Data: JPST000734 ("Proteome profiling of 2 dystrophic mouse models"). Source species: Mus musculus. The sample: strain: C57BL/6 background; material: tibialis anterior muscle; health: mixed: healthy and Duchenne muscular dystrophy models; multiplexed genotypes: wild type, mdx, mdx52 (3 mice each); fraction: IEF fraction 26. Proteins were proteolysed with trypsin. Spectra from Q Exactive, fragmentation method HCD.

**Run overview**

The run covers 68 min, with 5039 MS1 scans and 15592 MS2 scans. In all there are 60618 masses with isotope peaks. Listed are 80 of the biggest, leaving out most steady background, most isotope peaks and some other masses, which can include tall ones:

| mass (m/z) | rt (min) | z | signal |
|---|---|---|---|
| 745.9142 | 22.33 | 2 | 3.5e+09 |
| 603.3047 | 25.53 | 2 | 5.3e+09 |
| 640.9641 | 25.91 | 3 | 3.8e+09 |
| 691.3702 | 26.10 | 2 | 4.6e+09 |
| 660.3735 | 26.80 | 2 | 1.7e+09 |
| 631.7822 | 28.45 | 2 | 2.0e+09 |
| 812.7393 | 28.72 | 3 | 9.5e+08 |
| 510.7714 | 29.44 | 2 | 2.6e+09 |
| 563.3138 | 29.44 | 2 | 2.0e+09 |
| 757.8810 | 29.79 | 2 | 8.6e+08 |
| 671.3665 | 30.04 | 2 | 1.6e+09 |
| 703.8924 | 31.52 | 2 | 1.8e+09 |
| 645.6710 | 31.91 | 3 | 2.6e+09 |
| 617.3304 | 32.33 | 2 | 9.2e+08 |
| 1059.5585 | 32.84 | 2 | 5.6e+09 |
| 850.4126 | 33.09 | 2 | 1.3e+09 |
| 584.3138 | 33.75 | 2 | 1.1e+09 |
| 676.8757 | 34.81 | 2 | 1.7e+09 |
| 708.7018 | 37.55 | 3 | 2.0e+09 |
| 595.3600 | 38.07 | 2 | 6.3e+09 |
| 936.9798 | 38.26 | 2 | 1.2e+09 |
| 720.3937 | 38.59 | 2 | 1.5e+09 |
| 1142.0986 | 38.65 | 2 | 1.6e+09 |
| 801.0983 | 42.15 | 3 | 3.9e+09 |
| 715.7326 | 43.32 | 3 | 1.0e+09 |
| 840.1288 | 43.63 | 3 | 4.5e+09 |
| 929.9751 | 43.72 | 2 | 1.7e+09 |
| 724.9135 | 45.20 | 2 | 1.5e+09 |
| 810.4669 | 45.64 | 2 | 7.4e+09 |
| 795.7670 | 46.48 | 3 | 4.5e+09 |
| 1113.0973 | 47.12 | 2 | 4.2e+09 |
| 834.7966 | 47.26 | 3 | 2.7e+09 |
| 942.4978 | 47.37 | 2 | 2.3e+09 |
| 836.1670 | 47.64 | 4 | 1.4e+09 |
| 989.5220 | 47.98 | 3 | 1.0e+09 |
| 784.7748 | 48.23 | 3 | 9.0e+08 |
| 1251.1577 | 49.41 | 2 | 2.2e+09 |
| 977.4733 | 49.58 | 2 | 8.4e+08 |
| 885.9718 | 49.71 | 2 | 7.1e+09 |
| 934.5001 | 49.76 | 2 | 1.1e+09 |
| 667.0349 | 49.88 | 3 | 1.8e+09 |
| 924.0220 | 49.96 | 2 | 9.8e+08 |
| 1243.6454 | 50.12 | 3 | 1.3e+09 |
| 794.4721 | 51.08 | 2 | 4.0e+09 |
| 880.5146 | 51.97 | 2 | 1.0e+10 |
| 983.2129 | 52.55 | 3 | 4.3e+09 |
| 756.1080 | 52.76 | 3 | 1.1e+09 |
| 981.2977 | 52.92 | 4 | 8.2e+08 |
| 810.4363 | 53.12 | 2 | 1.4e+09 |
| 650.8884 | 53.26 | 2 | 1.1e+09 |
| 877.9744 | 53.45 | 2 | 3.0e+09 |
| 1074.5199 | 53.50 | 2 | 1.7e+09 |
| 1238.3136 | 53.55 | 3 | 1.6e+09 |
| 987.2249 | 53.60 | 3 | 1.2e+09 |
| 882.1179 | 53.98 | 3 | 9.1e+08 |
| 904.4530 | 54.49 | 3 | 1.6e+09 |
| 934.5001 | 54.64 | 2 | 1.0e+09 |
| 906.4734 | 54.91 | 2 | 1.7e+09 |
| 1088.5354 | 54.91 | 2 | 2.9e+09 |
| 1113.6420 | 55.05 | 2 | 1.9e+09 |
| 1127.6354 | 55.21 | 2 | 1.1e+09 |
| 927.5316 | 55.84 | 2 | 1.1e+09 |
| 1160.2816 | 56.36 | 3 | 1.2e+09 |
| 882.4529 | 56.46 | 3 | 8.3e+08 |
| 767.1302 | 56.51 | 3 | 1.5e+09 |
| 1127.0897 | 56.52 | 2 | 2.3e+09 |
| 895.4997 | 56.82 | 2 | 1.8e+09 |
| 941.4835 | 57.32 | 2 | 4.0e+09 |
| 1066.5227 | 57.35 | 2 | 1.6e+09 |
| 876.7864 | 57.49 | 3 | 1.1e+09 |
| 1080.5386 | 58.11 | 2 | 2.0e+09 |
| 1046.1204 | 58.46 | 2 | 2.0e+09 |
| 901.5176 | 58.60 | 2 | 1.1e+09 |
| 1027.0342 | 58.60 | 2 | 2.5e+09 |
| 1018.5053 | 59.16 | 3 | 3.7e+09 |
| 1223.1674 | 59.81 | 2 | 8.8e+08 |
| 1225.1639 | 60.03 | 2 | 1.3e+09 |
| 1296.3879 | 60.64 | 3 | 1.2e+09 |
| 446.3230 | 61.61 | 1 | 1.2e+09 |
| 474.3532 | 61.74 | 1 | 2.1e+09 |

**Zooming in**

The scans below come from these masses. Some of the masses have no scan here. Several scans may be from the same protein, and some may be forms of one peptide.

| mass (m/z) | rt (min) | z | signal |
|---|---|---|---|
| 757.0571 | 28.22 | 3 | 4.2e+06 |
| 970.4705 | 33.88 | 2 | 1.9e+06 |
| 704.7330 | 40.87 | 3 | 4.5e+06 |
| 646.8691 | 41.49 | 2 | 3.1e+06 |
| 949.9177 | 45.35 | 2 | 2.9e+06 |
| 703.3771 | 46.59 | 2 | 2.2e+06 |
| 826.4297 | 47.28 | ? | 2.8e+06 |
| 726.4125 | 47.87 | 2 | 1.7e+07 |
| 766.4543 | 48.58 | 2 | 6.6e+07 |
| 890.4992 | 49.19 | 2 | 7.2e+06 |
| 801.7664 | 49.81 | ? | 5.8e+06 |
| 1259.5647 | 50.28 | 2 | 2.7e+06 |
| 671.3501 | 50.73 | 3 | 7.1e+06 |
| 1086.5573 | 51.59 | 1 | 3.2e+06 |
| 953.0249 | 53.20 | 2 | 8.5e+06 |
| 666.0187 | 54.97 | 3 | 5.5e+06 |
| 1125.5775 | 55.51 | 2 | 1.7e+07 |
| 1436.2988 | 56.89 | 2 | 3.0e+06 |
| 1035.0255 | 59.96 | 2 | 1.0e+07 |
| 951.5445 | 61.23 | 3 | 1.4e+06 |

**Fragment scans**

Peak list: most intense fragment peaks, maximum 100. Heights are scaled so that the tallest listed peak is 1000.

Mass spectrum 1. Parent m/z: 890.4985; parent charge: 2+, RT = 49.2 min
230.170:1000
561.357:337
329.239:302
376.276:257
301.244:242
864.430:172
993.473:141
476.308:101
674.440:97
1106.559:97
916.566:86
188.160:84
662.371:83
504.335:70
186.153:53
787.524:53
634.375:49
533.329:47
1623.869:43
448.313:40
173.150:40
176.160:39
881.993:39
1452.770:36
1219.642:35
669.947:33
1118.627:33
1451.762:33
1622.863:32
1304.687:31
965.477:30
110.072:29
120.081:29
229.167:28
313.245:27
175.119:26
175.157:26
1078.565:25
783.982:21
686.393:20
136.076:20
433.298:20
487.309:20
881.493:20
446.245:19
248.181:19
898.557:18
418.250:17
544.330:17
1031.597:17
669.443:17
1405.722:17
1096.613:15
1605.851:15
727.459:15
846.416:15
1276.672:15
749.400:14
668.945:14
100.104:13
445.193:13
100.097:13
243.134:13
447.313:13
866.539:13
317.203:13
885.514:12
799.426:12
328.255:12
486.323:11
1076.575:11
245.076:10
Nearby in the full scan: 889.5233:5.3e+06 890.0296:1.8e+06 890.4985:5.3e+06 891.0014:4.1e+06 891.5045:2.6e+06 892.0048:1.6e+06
Sequences that fit:
1) (+229.16)-VFGESDELIGQK(+229.16), probability 99%
From: Triosephosphate isomerase (Tpi1, P17751)
Annotated peaks: 120.081 -> imm F; 230.170 -> tag ion; 243.134 -> int. EL; 245.076 -> int. DE; 301.244 -> a1; 329.239 -> b1; 376.276 -> y1; 445.193 -> int. SDEL; 448.313 -> a2; 476.308 -> b2; 486.323 -> y2-H2O; 487.309 -> y2-NH3; 504.335 -> y2; 533.329 -> b3; 544.330 -> y3-NH3; 561.357 -> y3; 634.375 -> a4; 662.371 -> b4; 674.440 -> y4; 749.400 -> b5; 787.524 -> y5; 846.416 -> b6-H2O; 864.430 -> b6; 881.493 -> precursor-H2O++; 881.993 -> precursor-NH3++; 898.557 -> y6-H2O; 916.566 -> y6; 965.477 -> a7; 993.473 -> b7; 1031.597 -> y7; 1078.565 -> a8; 1106.559 -> b8; 1118.627 -> y8; 1219.642 -> b9; 1276.672 -> b10; 1304.687 -> y10; 1451.762 -> y11; 1452.770 -> y11 13C

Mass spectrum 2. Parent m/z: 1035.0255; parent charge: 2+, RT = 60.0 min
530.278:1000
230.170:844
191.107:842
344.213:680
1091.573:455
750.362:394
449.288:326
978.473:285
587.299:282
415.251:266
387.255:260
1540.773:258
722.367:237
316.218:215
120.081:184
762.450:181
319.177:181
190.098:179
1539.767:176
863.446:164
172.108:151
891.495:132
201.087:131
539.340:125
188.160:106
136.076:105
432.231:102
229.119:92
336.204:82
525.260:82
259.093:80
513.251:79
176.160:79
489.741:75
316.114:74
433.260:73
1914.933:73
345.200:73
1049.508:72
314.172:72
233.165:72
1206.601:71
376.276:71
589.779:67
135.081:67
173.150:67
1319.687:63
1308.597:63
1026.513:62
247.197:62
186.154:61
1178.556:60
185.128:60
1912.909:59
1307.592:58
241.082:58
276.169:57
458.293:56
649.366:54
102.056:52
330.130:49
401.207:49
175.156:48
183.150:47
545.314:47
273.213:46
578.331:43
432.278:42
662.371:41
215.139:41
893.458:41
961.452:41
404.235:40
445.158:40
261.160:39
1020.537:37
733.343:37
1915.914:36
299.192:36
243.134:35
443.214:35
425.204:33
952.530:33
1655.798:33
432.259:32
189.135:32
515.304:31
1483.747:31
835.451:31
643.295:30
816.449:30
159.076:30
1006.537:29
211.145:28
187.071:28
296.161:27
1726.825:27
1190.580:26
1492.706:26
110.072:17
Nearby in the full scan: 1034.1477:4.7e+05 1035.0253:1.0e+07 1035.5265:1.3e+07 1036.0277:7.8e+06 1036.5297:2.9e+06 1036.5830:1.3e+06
Sequences that fit:
1) (+229.16)-NADGYIDAEELAEIFR(+14.02), probability 90%
From: Troponin C, skeletal muscle (Tnnc2, P20801)
Annotated peaks: 102.056 -> imm E; 120.081 -> imm F; 136.076 -> imm Y; 159.076 -> int. AD-CO; 172.108 -> y1-NH3; 185.128 -> int. LA; 187.071 -> int. AD; 189.135 -> y1; 201.087 -> int. AE; 215.139 -> int. EL-CO; 229.119 -> int. ID; 230.170 -> tag ion; 233.165 -> int. IF-CO; 241.082 -> int. EE-H2O; 243.134 -> int. EL; 259.093 -> int. EE; 261.160 -> int. IF; 296.161 -> int. ELA-H2O; 314.172 -> int. ELA; 316.114 -> int. DAE; 316.218 -> a1; 319.177 -> y2-NH3; 330.130 -> int. AEE; 336.204 -> y2; 344.213 -> b1; 387.255 -> a2; 415.251 -> b2; 432.259 -> y3-NH3; 443.214 -> int. AEEL; 445.158 -> int. DAEE; 449.288 -> y3; 513.251 -> b3-NH3; 530.278 -> b3; 578.331 -> y4; 587.299 -> b4; 649.366 -> y5; 722.367 -> a5; 733.343 -> b5-NH3; 750.362 -> b5; 762.450 -> y6; 835.451 -> a6; 863.446 -> b6; 891.495 -> y7; 961.452 -> b7-NH3; 978.473 -> b7; 1020.537 -> y8; 1026.513 -> precursor-NH3++; 1049.508 -> b8; 1091.573 -> y9; 1178.556 -> b9; 1206.601 -> y10; 1307.592 -> b10; 1308.597 -> b10 13C; 1319.687 -> y11; 1539.767 -> y13; 1540.773 -> y13 13C

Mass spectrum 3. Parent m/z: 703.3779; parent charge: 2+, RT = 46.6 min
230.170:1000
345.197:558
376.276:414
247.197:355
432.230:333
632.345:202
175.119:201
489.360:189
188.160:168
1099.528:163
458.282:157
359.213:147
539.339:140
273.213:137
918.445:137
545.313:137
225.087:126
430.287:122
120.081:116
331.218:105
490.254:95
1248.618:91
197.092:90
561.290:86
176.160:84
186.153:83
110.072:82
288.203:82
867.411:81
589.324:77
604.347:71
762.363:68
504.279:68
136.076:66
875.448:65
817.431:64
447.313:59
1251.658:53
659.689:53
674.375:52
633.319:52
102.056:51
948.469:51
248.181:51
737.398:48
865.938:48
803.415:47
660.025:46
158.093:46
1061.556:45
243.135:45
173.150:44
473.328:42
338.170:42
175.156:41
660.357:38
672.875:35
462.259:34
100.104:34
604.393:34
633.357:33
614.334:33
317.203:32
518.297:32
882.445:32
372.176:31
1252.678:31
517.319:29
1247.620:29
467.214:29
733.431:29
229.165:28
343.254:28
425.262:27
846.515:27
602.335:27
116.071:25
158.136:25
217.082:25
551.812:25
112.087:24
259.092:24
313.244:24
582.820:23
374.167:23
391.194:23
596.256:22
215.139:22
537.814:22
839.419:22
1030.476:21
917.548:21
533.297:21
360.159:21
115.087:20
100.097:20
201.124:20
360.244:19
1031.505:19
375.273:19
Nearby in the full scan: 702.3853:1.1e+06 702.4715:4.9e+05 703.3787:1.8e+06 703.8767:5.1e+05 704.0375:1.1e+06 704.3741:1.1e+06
Sequences that fit:
1) (+229.16)-DIMDYYK(+229.16), probability 90%
From: Zinc-alpha-2-glycoprotein (Azgp1, Q64726)
Annotated peaks: 136.076 -> imm Y; 230.170 -> tag ion; 317.203 -> a1; 345.197 -> b1; 360.159 -> int. IMD; 376.276 -> y1; 430.287 -> a2; 458.282 -> b2; 539.339 -> y2; 589.324 -> b3; 817.431 -> y4; 839.419 -> a5; 867.411 -> b5; 948.469 -> y5; 1030.476 -> b6; 1061.556 -> y6

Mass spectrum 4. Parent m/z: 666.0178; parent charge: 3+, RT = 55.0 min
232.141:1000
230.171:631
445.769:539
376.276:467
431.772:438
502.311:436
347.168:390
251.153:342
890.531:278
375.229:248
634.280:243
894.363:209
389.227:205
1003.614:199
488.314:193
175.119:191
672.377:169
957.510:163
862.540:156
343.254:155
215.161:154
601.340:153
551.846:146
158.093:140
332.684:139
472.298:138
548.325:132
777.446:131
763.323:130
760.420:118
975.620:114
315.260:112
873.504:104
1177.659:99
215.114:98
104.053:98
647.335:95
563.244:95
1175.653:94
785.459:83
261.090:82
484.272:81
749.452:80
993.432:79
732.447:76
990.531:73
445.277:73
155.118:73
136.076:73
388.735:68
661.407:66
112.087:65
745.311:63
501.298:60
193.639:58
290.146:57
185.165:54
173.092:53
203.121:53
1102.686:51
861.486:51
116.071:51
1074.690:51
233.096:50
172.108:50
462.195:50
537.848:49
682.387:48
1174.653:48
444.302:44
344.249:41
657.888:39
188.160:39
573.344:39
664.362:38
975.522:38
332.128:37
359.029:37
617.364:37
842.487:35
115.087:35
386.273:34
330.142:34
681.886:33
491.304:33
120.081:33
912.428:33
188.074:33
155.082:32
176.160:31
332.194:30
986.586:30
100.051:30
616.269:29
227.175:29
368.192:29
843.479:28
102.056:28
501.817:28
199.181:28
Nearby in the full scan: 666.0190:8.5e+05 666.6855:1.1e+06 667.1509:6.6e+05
Sequences that fit:
1) (+229.16)-RDYLLLVMEATDDGR, probability 99%
From: Adipocyte plasma membrane-associated protein (Apmap, Q9D7N9)
Annotated peaks: 102.056 -> imm E; 104.053 -> imm M; 112.087 -> imm R-NH3; 136.076 -> imm Y; 155.082 -> int. AT-H2O; 158.093 -> y1-NH3; 173.092 -> int. AT; 175.119 -> y1; 193.639 -> b1++; 199.181 -> int. LL-CO; 215.114 -> y2-NH3; 227.175 -> int. LL; 230.171 -> tag ion; 232.141 -> y2; 233.096 -> int. ME-CO; 251.153 -> b2++; 261.090 -> int. ME; 330.142 -> y3-NH3; 332.128 -> int. MEA; 332.684 -> b3++; 347.168 -> y3; 386.273 -> b1; 389.227 -> b4++; 445.769 -> b5++; 462.195 -> y4; 484.272 -> b2-NH3; 501.298 -> b2; 502.311 -> b6++; 551.846 -> b7++; 563.244 -> y5; 616.269 -> y6-H2O; 617.364 -> b8++; 634.280 -> y6; 647.335 -> b3-NH3; 664.362 -> b3; 681.886 -> b9++; 682.387 -> b9++ 13C; 745.311 -> y7-H2O; 749.452 -> a4; 760.420 -> b4-NH3; 763.323 -> y7; 777.446 -> b4; 862.540 -> a5; 873.504 -> b5-NH3; 890.531 -> b5; 894.363 -> y8; 975.620 -> a6; 986.586 -> b6-NH3; 993.432 -> y9; 1003.614 -> b6; 1074.690 -> a7; 1102.686 -> b7

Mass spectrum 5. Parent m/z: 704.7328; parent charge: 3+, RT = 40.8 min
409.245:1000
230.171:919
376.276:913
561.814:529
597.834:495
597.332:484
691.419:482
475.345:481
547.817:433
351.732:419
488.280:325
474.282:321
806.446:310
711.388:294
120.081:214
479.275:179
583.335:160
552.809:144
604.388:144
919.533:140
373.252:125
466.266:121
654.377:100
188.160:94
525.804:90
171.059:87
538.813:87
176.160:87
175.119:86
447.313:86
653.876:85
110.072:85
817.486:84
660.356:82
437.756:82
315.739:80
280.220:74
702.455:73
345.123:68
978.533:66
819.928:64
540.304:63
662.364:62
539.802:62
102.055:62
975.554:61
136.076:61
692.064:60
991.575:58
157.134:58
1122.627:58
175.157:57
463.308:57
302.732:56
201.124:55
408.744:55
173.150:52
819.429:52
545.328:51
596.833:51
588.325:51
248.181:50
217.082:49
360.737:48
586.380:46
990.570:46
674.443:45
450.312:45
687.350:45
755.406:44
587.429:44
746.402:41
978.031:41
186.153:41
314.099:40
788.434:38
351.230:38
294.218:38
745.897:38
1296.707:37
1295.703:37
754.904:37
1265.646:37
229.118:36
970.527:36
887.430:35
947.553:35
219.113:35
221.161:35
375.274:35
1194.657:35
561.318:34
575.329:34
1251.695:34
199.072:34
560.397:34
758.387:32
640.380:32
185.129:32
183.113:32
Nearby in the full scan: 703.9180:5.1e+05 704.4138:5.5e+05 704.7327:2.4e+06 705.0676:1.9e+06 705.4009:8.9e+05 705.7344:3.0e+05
Sequences that fit:
1) (+229.16)-K(+229.16)DDGTFALDSEVK(+229.16), probability 99%
From: DEP domain-containing mTOR-interacting protein (Deptor, Q570Y9)
Annotated peaks: 102.055 -> imm E; 120.081 -> imm F; 157.134 -> int. AL-CO; 185.129 -> int. AL; 199.072 -> int. SE-H2O; 201.124 -> int. LD-CO; 217.082 -> int. SE; 219.113 -> int. FA; 229.118 -> int. LD; 230.171 -> tag ion; 294.218 -> b1++; 351.732 -> b2++; 376.276 -> y1; 409.245 -> b3++; 437.756 -> b4++; 475.345 -> y2; 479.275 -> b5-H2O++; 488.280 -> b5++; 552.809 -> b6-H2O++; 561.814 -> b6++; 586.380 -> y3-H2O; 587.429 -> b1; 588.325 -> b7-H2O++; 597.332 -> b7++; 597.834 -> b7++ 13C; 604.388 -> y3; 653.876 -> b8++; 654.377 -> b8++ 13C; 691.419 -> y4; 702.455 -> b2; 711.388 -> b9++; 745.897 -> b10-H2O++; 746.402 -> b10-H2O++ 13C; 754.904 -> b10++; 755.406 -> b10++ 13C; 788.434 -> y5-H2O; 806.446 -> y5; 817.486 -> b3; 819.429 -> b11++; 819.928 -> b11++ 13C; 919.533 -> y6; 947.553 -> a5; 975.554 -> b5; 990.570 -> y7; 1122.627 -> b6; 1295.703 -> y10; 1296.707 -> y10 13C

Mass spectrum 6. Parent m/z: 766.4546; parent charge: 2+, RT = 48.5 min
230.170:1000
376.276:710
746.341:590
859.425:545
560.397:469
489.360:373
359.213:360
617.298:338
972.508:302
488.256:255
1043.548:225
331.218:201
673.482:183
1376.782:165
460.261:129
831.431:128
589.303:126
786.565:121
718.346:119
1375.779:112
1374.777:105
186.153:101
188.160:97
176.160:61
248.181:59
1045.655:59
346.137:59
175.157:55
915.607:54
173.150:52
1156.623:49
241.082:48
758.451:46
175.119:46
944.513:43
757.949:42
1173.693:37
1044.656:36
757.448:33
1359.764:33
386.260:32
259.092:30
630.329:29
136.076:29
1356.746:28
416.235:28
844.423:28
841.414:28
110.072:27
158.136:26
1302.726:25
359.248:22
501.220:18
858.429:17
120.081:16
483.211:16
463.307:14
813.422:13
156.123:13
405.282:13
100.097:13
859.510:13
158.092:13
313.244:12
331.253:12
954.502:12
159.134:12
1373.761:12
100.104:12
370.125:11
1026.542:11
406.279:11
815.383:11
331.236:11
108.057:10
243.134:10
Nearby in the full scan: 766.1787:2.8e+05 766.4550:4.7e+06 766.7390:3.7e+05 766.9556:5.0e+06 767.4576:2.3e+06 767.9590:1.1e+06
Sequences that fit:
1) (+229.16)-EEEELIALK(+229.16), probability 99%
From: Troponin T, fast skeletal muscle (Tnnt3, Q9QZ47) (or a close relative)
Annotated peaks: 230.170 -> tag ion; 241.082 -> int. EE-H2O; 243.134 -> int. EL; 259.092 -> int. EE; 331.218 -> a1; 359.213 -> b1; 359.248 -> y1-NH3; 376.276 -> y1; 460.261 -> a2; 488.256 -> b2; 489.360 -> y2; 501.220 -> int. EEEL; 560.397 -> y3; 589.303 -> a3; 617.298 -> b3; 673.482 -> y4; 718.346 -> a4; 746.341 -> b4; 757.448 -> precursor-H2O++; 757.949 -> precursor-H2O++ 13C; 758.451 -> precursor-H2O++ 13C2; 786.565 -> y5; 831.431 -> a5; 841.414 -> b5-H2O; 859.425 -> b5; 915.607 -> y6; 944.513 -> a6; 954.502 -> b6-H2O; 972.508 -> b6; 1043.548 -> b7; 1044.656 -> y7; 1156.623 -> b8; 1173.693 -> y8

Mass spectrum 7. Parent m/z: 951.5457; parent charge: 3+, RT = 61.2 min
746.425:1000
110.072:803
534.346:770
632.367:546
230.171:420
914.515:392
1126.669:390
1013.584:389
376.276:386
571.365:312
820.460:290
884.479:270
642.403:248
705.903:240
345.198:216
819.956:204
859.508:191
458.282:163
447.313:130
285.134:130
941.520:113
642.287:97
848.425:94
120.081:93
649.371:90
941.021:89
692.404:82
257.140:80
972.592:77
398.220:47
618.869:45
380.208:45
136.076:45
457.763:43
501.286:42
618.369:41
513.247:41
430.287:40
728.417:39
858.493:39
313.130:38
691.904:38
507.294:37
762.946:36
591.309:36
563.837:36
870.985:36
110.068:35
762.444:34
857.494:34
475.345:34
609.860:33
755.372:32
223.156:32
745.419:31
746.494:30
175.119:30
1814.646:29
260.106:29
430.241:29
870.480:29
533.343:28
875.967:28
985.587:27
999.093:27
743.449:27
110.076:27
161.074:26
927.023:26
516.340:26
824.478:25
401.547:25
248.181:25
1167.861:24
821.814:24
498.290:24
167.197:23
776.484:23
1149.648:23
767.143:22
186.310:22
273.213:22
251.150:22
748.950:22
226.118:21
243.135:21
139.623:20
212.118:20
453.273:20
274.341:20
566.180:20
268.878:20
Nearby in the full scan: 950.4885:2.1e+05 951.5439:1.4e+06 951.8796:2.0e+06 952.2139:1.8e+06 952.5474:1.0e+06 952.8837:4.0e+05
Sequences that fit:
1) (+229.16)-DILATNGVIHFIDELLIPDSAK(+229.16), probability 99%
From: Transforming growth factor-beta-induced protein ig-h3 (Tgfbi, P82198)
Annotated peaks: 110.072 -> imm H; 120.081 -> imm F; 223.156 -> int. IH-CO; 230.171 -> tag ion; 243.135 -> int. EL; 251.150 -> int. IH; 257.140 -> int. HF-CO; 285.134 -> int. HF; 345.198 -> b1; 376.276 -> y1; 398.220 -> int. IHF; 430.287 -> a2; 447.313 -> y2; 458.282 -> b2; 513.247 -> int. HFID; 516.340 -> y3-H2O; 534.346 -> y3; 571.365 -> b3; 632.367 -> b10++; 642.403 -> b4; 649.371 -> y4; 705.903 -> b11++; 728.417 -> y5-H2O; 743.449 -> b5; 746.425 -> y5; 762.444 -> b12++; 762.946 -> b12++ 13C; 819.956 -> b13++; 820.460 -> b13++ 13C; 857.494 -> b6; 859.508 -> y6; 875.967 -> b14-NH3++; 884.479 -> b14++; 914.515 -> b7; 941.021 -> b15++; 941.520 -> b15++ 13C; 972.592 -> y7; 985.587 -> a8; 1013.584 -> b8; 1126.669 -> b9

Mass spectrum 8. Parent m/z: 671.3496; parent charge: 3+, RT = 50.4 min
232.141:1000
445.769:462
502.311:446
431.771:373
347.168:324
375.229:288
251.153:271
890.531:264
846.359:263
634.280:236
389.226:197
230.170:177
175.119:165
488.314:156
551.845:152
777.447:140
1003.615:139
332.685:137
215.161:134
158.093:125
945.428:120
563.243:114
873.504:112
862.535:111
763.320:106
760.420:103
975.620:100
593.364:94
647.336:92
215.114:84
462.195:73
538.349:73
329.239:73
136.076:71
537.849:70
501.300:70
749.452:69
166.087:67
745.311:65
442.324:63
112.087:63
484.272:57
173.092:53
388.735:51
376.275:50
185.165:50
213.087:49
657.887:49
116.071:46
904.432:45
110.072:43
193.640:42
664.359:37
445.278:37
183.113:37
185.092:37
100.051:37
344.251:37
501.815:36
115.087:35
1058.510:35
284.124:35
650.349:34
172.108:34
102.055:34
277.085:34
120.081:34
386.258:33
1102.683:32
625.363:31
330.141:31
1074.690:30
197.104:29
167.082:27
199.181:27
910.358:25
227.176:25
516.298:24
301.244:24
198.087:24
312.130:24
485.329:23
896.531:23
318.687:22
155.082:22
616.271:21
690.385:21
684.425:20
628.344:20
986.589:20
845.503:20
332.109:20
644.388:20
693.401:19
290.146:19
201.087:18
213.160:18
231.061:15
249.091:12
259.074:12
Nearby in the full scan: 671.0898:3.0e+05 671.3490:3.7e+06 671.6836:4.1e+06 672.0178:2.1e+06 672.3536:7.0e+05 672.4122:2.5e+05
Against scan 4, this peptide measures about 16.00 Da heavier. Recurring here: scan 4's b7++, y1, y2, y3, y4, y5, y6 and y7. Moved by the same mass, divided by the ion's charge: that scan's b8++ to 625.363, y8 to 910.358.
Sequences that fit:
1) (+229.16)-RDYLLLVM(+15.99)EATDDGR, probability 99%
From: Adipocyte plasma membrane-associated protein (Apmap, Q9D7N9)
Annotated peaks: 102.055 -> imm E; 112.087 -> imm R-NH3; 136.076 -> imm Y; 155.082 -> int. AT-H2O; 158.093 -> y1-NH3; 173.092 -> int. AT; 175.119 -> y1; 185.165 -> int. LV-CO; 193.640 -> b1++; 199.181 -> int. LL-CO; 201.087 -> int. EA; 213.160 -> int. LV; 215.114 -> y2-NH3; 227.176 -> int. LL; 230.170 -> tag ion; 231.061 -> int. DD; 232.141 -> y2; 249.091 -> int. M(+15.99)E-CO; 251.153 -> b2++; 259.074 -> int. M(+15.99)E-H2O; 277.085 -> int. M(+15.99)E; 330.141 -> y3-NH3; 332.109 -> int. TDD; 332.685 -> b3++; 347.168 -> y3; 389.226 -> b4++; 445.769 -> b5++; 462.195 -> y4; 484.272 -> b2-NH3; 501.300 -> b2; 502.311 -> b6++; 551.845 -> b7++; 563.243 -> y5; 616.271 -> y6-H2O; 625.363 -> b8++; 634.280 -> y6; 647.336 -> b3-NH3; 664.359 -> b3; 745.311 -> y7-H2O; 749.452 -> a4; 760.420 -> b4-NH3; 763.320 -> y7; 777.447 -> b4; 846.359 -> y8-CH4SO; 862.535 -> a5; 873.504 -> b5-NH3; 890.531 -> b5; 910.358 -> y8; 945.428 -> y9-CH4SO; 975.620 -> a6; 986.589 -> b6-NH3; 1003.615 -> b6; 1058.510 -> y10-CH4SO; 1074.690 -> a7; 1102.683 -> b7

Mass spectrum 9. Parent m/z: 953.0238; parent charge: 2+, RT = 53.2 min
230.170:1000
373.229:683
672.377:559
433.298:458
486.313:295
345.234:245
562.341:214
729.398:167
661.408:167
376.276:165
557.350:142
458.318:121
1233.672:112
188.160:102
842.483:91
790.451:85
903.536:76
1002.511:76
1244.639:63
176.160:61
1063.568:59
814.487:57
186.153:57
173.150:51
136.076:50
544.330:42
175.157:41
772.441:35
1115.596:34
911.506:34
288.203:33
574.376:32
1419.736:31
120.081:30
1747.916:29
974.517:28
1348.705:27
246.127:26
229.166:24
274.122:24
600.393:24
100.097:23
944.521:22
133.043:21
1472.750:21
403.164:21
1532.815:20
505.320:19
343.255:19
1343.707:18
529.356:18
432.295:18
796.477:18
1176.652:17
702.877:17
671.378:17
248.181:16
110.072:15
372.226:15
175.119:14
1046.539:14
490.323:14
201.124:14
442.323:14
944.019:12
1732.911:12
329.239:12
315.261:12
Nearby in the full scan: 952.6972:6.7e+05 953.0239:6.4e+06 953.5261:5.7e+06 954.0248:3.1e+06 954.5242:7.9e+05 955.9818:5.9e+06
Sequences that fit:
1) (+229.16)-E(+14.02)IADGLC(+57.02)LEVEGK(+229.16), probability 90%
From: Translationally-controlled tumor protein (Tpt1, P63028)
Annotated peaks: 133.043 -> imm C(cam); 230.170 -> tag ion; 246.127 -> int. LC(+57.02)-CO; 274.122 -> int. LC(+57.02); 345.234 -> a1; 373.229 -> b1; 376.276 -> y1; 403.164 -> int. C(+57.02)LE; 433.298 -> y2; 458.318 -> a2; 486.313 -> b2; 529.356 -> a3; 544.330 -> y3-H2O; 557.350 -> b3; 562.341 -> y3; 661.408 -> y4; 672.377 -> b4; 729.398 -> b5; 772.441 -> y5-H2O; 790.451 -> y5; 814.487 -> a6; 842.483 -> b6; 903.536 -> y6; 944.019 -> precursor-H2O++; 944.521 -> precursor-H2O++ 13C; 974.517 -> a7; 1002.511 -> b7; 1046.539 -> y7-NH3; 1063.568 -> y7; 1115.596 -> b8; 1176.652 -> y8; 1233.672 -> y9; 1244.639 -> b9; 1343.707 -> b10; 1348.705 -> y10; 1419.736 -> y11; 1472.750 -> b11; 1532.815 -> y12

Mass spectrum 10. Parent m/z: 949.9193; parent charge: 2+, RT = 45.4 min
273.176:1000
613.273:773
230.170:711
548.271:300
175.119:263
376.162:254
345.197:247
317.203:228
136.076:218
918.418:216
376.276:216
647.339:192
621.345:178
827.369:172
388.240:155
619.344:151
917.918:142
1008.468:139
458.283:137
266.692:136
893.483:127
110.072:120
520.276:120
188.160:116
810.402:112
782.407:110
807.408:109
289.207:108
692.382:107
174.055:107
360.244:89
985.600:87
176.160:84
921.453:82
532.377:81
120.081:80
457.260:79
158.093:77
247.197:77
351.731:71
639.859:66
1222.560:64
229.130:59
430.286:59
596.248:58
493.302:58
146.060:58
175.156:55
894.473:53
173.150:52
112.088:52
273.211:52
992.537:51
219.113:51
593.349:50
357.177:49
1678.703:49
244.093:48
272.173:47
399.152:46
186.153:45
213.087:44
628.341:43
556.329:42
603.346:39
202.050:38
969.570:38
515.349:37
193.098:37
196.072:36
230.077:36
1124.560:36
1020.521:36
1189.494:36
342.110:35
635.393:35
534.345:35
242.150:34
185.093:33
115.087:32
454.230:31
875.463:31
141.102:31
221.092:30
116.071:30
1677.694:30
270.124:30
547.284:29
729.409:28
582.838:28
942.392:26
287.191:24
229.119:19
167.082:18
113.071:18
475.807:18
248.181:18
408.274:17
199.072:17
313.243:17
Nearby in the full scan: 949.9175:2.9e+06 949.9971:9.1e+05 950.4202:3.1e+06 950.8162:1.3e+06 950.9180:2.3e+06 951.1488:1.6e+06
Sequences that fit:
1) (+229.16)-SAC(+57.02)VYM(+15.99)DVDGYW(+31.99)R, probability 90%
From: Macrophage mannose receptor 1 (Mrc1, Q61830)
Annotated peaks: 112.088 -> imm R-NH3; 136.076 -> imm Y; 158.093 -> y1-NH3; 175.119 -> y1; 230.170 -> tag ion; 289.207 -> a1; 317.203 -> b1; 360.244 -> a2; 376.162 -> y2-NH3; 388.240 -> b2; 520.276 -> a3; 548.271 -> b3; 596.248 -> y4-NH3; 613.273 -> y4; 619.344 -> a4; 647.339 -> b4; 782.407 -> a5; 810.402 -> b5; 827.369 -> y6; 917.918 -> precursor-CH4SO++; 918.418 -> precursor-CH4SO++ 13C; 942.392 -> y7; 1008.468 -> b7-CH4SO; 1222.560 -> b9-CH4SO

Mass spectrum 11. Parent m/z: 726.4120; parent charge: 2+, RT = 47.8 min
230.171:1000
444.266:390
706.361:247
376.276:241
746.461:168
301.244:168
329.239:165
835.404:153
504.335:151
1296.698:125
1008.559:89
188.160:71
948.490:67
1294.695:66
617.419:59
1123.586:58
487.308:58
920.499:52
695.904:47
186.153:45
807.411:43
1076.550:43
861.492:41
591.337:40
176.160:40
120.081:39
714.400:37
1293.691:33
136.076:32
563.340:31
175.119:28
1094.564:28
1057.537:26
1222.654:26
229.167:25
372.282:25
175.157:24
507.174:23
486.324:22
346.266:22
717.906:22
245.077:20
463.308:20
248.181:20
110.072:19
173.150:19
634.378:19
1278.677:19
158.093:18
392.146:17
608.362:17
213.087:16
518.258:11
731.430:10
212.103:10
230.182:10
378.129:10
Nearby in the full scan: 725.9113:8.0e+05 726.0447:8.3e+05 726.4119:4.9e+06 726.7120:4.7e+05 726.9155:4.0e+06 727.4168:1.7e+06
Sequences that fit: no peptide assigned

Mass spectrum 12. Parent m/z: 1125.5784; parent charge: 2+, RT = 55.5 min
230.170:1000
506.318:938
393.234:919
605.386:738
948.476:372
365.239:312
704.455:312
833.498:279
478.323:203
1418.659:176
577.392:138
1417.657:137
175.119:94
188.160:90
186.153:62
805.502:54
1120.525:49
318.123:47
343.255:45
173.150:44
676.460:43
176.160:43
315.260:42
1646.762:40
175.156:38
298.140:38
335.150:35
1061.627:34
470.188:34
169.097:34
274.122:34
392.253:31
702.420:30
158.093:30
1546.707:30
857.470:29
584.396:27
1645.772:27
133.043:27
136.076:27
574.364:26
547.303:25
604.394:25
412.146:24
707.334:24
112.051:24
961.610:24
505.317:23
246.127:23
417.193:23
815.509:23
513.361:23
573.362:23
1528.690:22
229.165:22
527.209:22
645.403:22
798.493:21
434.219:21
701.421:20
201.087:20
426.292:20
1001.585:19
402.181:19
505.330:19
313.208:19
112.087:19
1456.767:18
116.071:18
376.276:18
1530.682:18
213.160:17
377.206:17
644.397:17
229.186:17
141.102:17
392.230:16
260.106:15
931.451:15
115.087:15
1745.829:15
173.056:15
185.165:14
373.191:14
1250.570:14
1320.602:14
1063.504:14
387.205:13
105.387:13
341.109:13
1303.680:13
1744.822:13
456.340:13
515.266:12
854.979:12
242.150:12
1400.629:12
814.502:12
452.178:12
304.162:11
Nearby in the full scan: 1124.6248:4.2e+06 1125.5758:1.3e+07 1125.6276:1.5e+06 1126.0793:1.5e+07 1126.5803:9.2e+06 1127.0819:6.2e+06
Sequences that fit:
1) (+229.16)-YLVVEPAEGDGALC(+57.02)LVC(+57.02)R, probability 99%
From: EPM2A-interacting protein 1 (Epm2aip1, Q8VEH5)
Annotated peaks: 112.087 -> imm R-NH3; 133.043 -> imm C(cam); 136.076 -> imm Y; 141.102 -> int. PA-CO; 158.093 -> y1-NH3; 169.097 -> int. PA; 173.056 -> int. GD; 175.119 -> y1; 185.165 -> int. LV-CO; 201.087 -> int. AE; 213.160 -> int. LV; 230.170 -> tag ion; 242.150 -> int. GAL; 246.127 -> int. LC(+57.02)-CO; 260.106 -> int. VC(+57.02); 274.122 -> int. LC(+57.02); 298.140 -> int. EPA; 318.123 -> y2-NH3; 335.150 -> y2; 365.239 -> a1; 373.191 -> int. C(+57.02)LV; 387.205 -> int. LC(+57.02)L; 393.234 -> b1; 402.181 -> int. GALC(+57.02); 417.193 -> y3-NH3; 434.219 -> y3; 470.188 -> int. PAEGD; 478.323 -> a2; 506.318 -> b2; 527.209 -> int. PAEGDG; 547.303 -> y4; 577.392 -> a3; 605.386 -> b3; 676.460 -> a4; 704.455 -> b4; 707.334 -> y5; 805.502 -> a5; 833.498 -> b5; 931.451 -> y8-NH3; 948.476 -> y8; 1001.585 -> b7; 1063.504 -> y9; 1120.525 -> y10; 1320.602 -> y12; 1400.629 -> y13-NH3; 1417.657 -> y13; 1418.659 -> y13 13C; 1528.690 -> y14-H2O; 1546.707 -> y14; 1645.772 -> y15; 1646.762 -> y15 13C; 1744.822 -> y16; 1745.829 -> y16 13C

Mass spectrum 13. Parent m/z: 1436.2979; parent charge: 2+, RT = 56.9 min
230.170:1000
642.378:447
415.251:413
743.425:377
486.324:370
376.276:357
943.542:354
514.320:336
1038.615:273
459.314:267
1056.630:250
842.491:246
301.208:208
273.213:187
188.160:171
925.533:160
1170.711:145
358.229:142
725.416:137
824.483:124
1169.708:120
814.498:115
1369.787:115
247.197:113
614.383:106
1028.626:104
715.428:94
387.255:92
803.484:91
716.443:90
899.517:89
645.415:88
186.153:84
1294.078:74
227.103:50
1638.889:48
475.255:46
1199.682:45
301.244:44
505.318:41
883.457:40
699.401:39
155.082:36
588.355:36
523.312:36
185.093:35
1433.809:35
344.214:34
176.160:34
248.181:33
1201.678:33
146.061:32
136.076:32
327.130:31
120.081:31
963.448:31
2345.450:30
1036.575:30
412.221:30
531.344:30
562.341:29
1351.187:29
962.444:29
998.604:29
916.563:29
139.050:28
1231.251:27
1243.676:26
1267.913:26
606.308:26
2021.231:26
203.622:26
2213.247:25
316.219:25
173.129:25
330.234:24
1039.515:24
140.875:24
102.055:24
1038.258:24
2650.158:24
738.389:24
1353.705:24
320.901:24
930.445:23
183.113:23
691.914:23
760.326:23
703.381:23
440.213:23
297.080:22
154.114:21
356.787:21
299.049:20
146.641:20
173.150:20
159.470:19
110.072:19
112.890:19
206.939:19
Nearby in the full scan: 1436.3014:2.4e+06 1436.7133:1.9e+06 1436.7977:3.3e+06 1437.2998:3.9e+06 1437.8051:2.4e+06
Sequences that fit:
1) (+229.16)-AGGVQTVTLIPGDGIGPEISASVM(+15.99)K(+229.16), probability 98%
From: Isocitrate dehydrogenase [NAD] subunit alpha, mitochondrial (Idh3a, Q9D6R2)
Annotated peaks: 102.055 -> imm E; 155.082 -> int. PG; 227.103 -> int. PE; 230.170 -> tag ion; 273.213 -> a1; 301.208 -> b1; 327.130 -> int. PGDG; 330.234 -> a2; 358.229 -> b2; 376.276 -> y1; 387.255 -> a3; 415.251 -> b3; 440.213 -> int. PGDGI; 459.314 -> y2-CH4SO; 486.324 -> a4; 514.320 -> b4; 523.312 -> y2; 614.383 -> a5; 642.378 -> b5; 645.415 -> y4-CH4SO; 715.428 -> a6; 725.416 -> b6-H2O; 743.425 -> b6; 803.484 -> y6-CH4SO; 814.498 -> a7; 824.483 -> b7-H2O; 842.491 -> b7; 916.563 -> y7-CH4SO; 925.533 -> b8-H2O; 943.542 -> b8; 1028.626 -> a9; 1038.615 -> b9-H2O; 1056.630 -> b9; 1169.708 -> b10; 1170.711 -> b10 13C; 1199.682 -> y10-CH4SO; 1369.787 -> y12-CH4SO; 1638.889 -> y15-CH4SO

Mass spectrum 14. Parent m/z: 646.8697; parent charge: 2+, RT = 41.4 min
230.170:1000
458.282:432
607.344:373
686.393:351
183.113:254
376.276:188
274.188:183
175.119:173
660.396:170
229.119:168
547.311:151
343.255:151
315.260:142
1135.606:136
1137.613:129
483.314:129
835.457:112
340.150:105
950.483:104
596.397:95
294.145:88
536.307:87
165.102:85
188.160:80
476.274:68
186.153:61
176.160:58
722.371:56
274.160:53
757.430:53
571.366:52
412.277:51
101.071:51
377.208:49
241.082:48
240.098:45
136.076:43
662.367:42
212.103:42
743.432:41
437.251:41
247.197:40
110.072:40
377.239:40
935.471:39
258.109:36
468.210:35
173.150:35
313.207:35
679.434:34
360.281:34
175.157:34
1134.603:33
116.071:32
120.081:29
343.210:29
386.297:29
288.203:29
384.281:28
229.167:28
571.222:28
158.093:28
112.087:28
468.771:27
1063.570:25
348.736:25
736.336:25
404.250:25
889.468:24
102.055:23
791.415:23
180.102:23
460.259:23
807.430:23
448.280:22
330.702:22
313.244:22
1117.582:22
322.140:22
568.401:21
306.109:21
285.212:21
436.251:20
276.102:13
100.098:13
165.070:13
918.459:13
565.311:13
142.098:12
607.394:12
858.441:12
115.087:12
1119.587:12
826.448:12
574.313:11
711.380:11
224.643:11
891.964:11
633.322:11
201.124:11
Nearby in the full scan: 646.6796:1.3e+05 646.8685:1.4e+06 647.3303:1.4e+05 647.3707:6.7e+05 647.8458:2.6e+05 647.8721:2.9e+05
Sequences that fit:
1) (+229.16)-LDLDAC(+57.02)K(+229.16), probability 99%
From: Endophilin-B2 (Sh3glb2, Q8R3V5)
Annotated peaks: 230.170 -> tag ion; 315.260 -> a1; 343.255 -> b1; 376.276 -> y1; 458.282 -> b2; 536.307 -> y2; 571.366 -> b3; 607.344 -> y3; 686.393 -> b4; 722.371 -> y4; 757.430 -> b5; 835.457 -> y5; 950.483 -> y6

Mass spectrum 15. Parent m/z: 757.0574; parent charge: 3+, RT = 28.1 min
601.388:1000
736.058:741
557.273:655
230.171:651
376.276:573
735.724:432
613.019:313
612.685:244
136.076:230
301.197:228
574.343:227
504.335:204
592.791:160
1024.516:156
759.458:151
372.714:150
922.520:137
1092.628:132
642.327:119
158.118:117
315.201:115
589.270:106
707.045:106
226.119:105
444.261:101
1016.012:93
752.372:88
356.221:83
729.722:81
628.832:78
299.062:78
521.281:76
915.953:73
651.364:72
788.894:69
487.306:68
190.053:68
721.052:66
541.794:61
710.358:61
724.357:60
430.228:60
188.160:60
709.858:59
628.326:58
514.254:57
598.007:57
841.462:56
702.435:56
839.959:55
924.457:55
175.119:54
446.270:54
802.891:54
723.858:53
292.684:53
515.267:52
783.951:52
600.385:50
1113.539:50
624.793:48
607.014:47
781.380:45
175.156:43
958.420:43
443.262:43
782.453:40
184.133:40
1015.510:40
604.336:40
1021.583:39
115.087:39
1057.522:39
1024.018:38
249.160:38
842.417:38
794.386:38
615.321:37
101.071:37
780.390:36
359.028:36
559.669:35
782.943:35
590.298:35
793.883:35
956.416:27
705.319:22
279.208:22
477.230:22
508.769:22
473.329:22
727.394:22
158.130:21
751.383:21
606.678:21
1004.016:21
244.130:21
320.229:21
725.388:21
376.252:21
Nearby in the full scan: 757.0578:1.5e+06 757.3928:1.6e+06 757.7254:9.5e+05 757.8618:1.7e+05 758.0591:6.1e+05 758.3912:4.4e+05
Sequences that fit:
1) (+42.01)-M(+15.99)EDDRK(+229.16)DAVYGTPQK(+229.16), probability 99%
From: Isoform 2 of Choline transporter-like protein 2 (Slc44a2, Q8BY89-2) (or a close relative)
Annotated peaks: 101.071 -> imm Q; 136.076 -> imm Y; 190.053 -> b1; 230.171 -> tag ion; 292.684 -> y3-NH3++; 301.197 -> y3++; 376.276 -> y1; 487.306 -> y2-NH3; 504.335 -> y2; 589.270 -> b7++; 601.388 -> y3; 604.336 -> y9++; 612.685 -> y12+++; 613.019 -> y12+++ 13C; 624.793 -> b8++; 702.435 -> y4; 735.724 -> precursor-CH4SO+++; 736.058 -> precursor-CH4SO+++ 13C; 751.383 -> precursor-NH3+++; 759.458 -> y5; 922.520 -> y6; 1021.583 -> y7; 1092.628 -> y8; 1113.539 -> b7-CH4SO

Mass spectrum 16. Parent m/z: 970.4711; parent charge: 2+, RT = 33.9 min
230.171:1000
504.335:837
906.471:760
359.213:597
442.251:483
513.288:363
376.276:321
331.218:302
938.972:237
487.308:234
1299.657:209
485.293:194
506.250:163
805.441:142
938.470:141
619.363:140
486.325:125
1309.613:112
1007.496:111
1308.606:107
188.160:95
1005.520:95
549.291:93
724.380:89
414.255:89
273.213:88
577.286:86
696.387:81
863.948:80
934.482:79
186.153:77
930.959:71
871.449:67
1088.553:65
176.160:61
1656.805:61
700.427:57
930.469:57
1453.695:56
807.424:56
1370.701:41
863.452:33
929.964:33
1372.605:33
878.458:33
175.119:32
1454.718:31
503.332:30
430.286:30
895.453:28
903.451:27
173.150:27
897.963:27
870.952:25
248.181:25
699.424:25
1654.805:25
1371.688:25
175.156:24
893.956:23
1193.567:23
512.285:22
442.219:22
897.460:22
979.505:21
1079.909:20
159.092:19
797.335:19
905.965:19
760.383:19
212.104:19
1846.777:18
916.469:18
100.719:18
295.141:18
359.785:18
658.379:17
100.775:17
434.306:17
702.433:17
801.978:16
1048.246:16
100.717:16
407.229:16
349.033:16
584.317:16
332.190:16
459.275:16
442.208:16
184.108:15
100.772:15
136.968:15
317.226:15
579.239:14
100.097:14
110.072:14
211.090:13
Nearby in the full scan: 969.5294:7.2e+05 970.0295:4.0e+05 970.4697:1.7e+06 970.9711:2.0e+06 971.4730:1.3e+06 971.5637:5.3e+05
Sequences that fit:
1) (+229.16)-EM(+15.99)APNM(+15.99)AEWDQK(+229.16), probability 99%
From: Isobutyryl-CoA dehydrogenase, mitochondrial (Acad8, Q9D7B6)
Annotated peaks: 159.092 -> imm W; 230.171 -> tag ion; 331.218 -> a1; 359.213 -> b1; 376.276 -> y1; 442.251 -> b2-CH4SO; 486.325 -> y2-H2O; 487.308 -> y2-NH3; 504.335 -> y2; 506.250 -> b2; 513.288 -> b3-CH4SO; 549.291 -> a3; 577.286 -> b3; 619.363 -> y3; 724.380 -> b5-CH4SO; 805.441 -> y4; 916.469 -> y5-H2O; 934.482 -> y5; 938.470 -> precursor-CH4SO++; 938.972 -> precursor-CH4SO++ 13C; 1005.520 -> y6; 1088.553 -> y7-CH4SO; 1299.657 -> y9-CH4SO; 1370.701 -> y10-CH4SO; 1372.605 -> b10-CH4SO

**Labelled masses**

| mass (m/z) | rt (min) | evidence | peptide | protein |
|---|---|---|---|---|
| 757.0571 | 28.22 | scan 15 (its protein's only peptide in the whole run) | (+42.01)-M(+15.99)EDDRK(+229.16)DAVYGTPQK(+229.16) | Slc44a2 (or a close relative) (rests on one peptide) |
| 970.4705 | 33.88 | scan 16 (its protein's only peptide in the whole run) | (+229.16)-EM(+15.99)APNM(+15.99)AEWDQK(+229.16) | Acad8 (rests on one peptide) |
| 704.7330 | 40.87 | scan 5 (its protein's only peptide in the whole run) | (+229.16)-K(+229.16)DDGTFALDSEVK(+229.16) | Deptor (rests on one peptide) |
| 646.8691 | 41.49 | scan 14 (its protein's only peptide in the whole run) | (+229.16)-LDLDAC(+57.02)K(+229.16) | Sh3glb2 (rests on one peptide) |
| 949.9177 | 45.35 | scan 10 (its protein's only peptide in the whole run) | (+229.16)-SAC(+57.02)VYM(+15.99)DVDGYW(+31.99)R | Mrc1 (rests on one peptide) |
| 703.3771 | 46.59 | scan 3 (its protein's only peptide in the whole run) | (+229.16)-DIMDYYK(+229.16) | Azgp1 (rests on one peptide) |
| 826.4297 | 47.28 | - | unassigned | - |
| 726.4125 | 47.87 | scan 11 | unassigned | - |
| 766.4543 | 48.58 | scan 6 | (+229.16)-EEEELIALK(+229.16) | Tnnt3 (or a close relative) |
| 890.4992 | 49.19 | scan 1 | (+229.16)-VFGESDELIGQK(+229.16) | Tpi1 |
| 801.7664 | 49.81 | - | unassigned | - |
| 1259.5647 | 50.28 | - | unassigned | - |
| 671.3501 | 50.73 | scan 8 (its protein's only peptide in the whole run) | (+229.16)-RDYLLLVM(+15.99)EATDDGR | Apmap (rests on one peptide) |
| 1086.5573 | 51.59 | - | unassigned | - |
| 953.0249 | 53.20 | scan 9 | (+229.16)-E(+14.02)IADGLC(+57.02)LEVEGK(+229.16) | Tpt1 |
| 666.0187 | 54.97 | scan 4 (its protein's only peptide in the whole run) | (+229.16)-RDYLLLVMEATDDGR | Apmap (rests on one peptide) |
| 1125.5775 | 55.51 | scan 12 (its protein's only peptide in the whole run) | (+229.16)-YLVVEPAEGDGALC(+57.02)LVC(+57.02)R | Epm2aip1 (rests on one peptide) |
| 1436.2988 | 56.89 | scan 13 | (+229.16)-AGGVQTVTLIPGDGIGPEISASVM(+15.99)K(+229.16) | Idh3a |
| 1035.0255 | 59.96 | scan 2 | (+229.16)-NADGYIDAEELAEIFR(+14.02) | Tnnc2 |
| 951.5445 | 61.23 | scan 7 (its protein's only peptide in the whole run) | (+229.16)-DILATNGVIHFIDELLIPDSAK(+229.16) | Tgfbi (rests on one peptide) |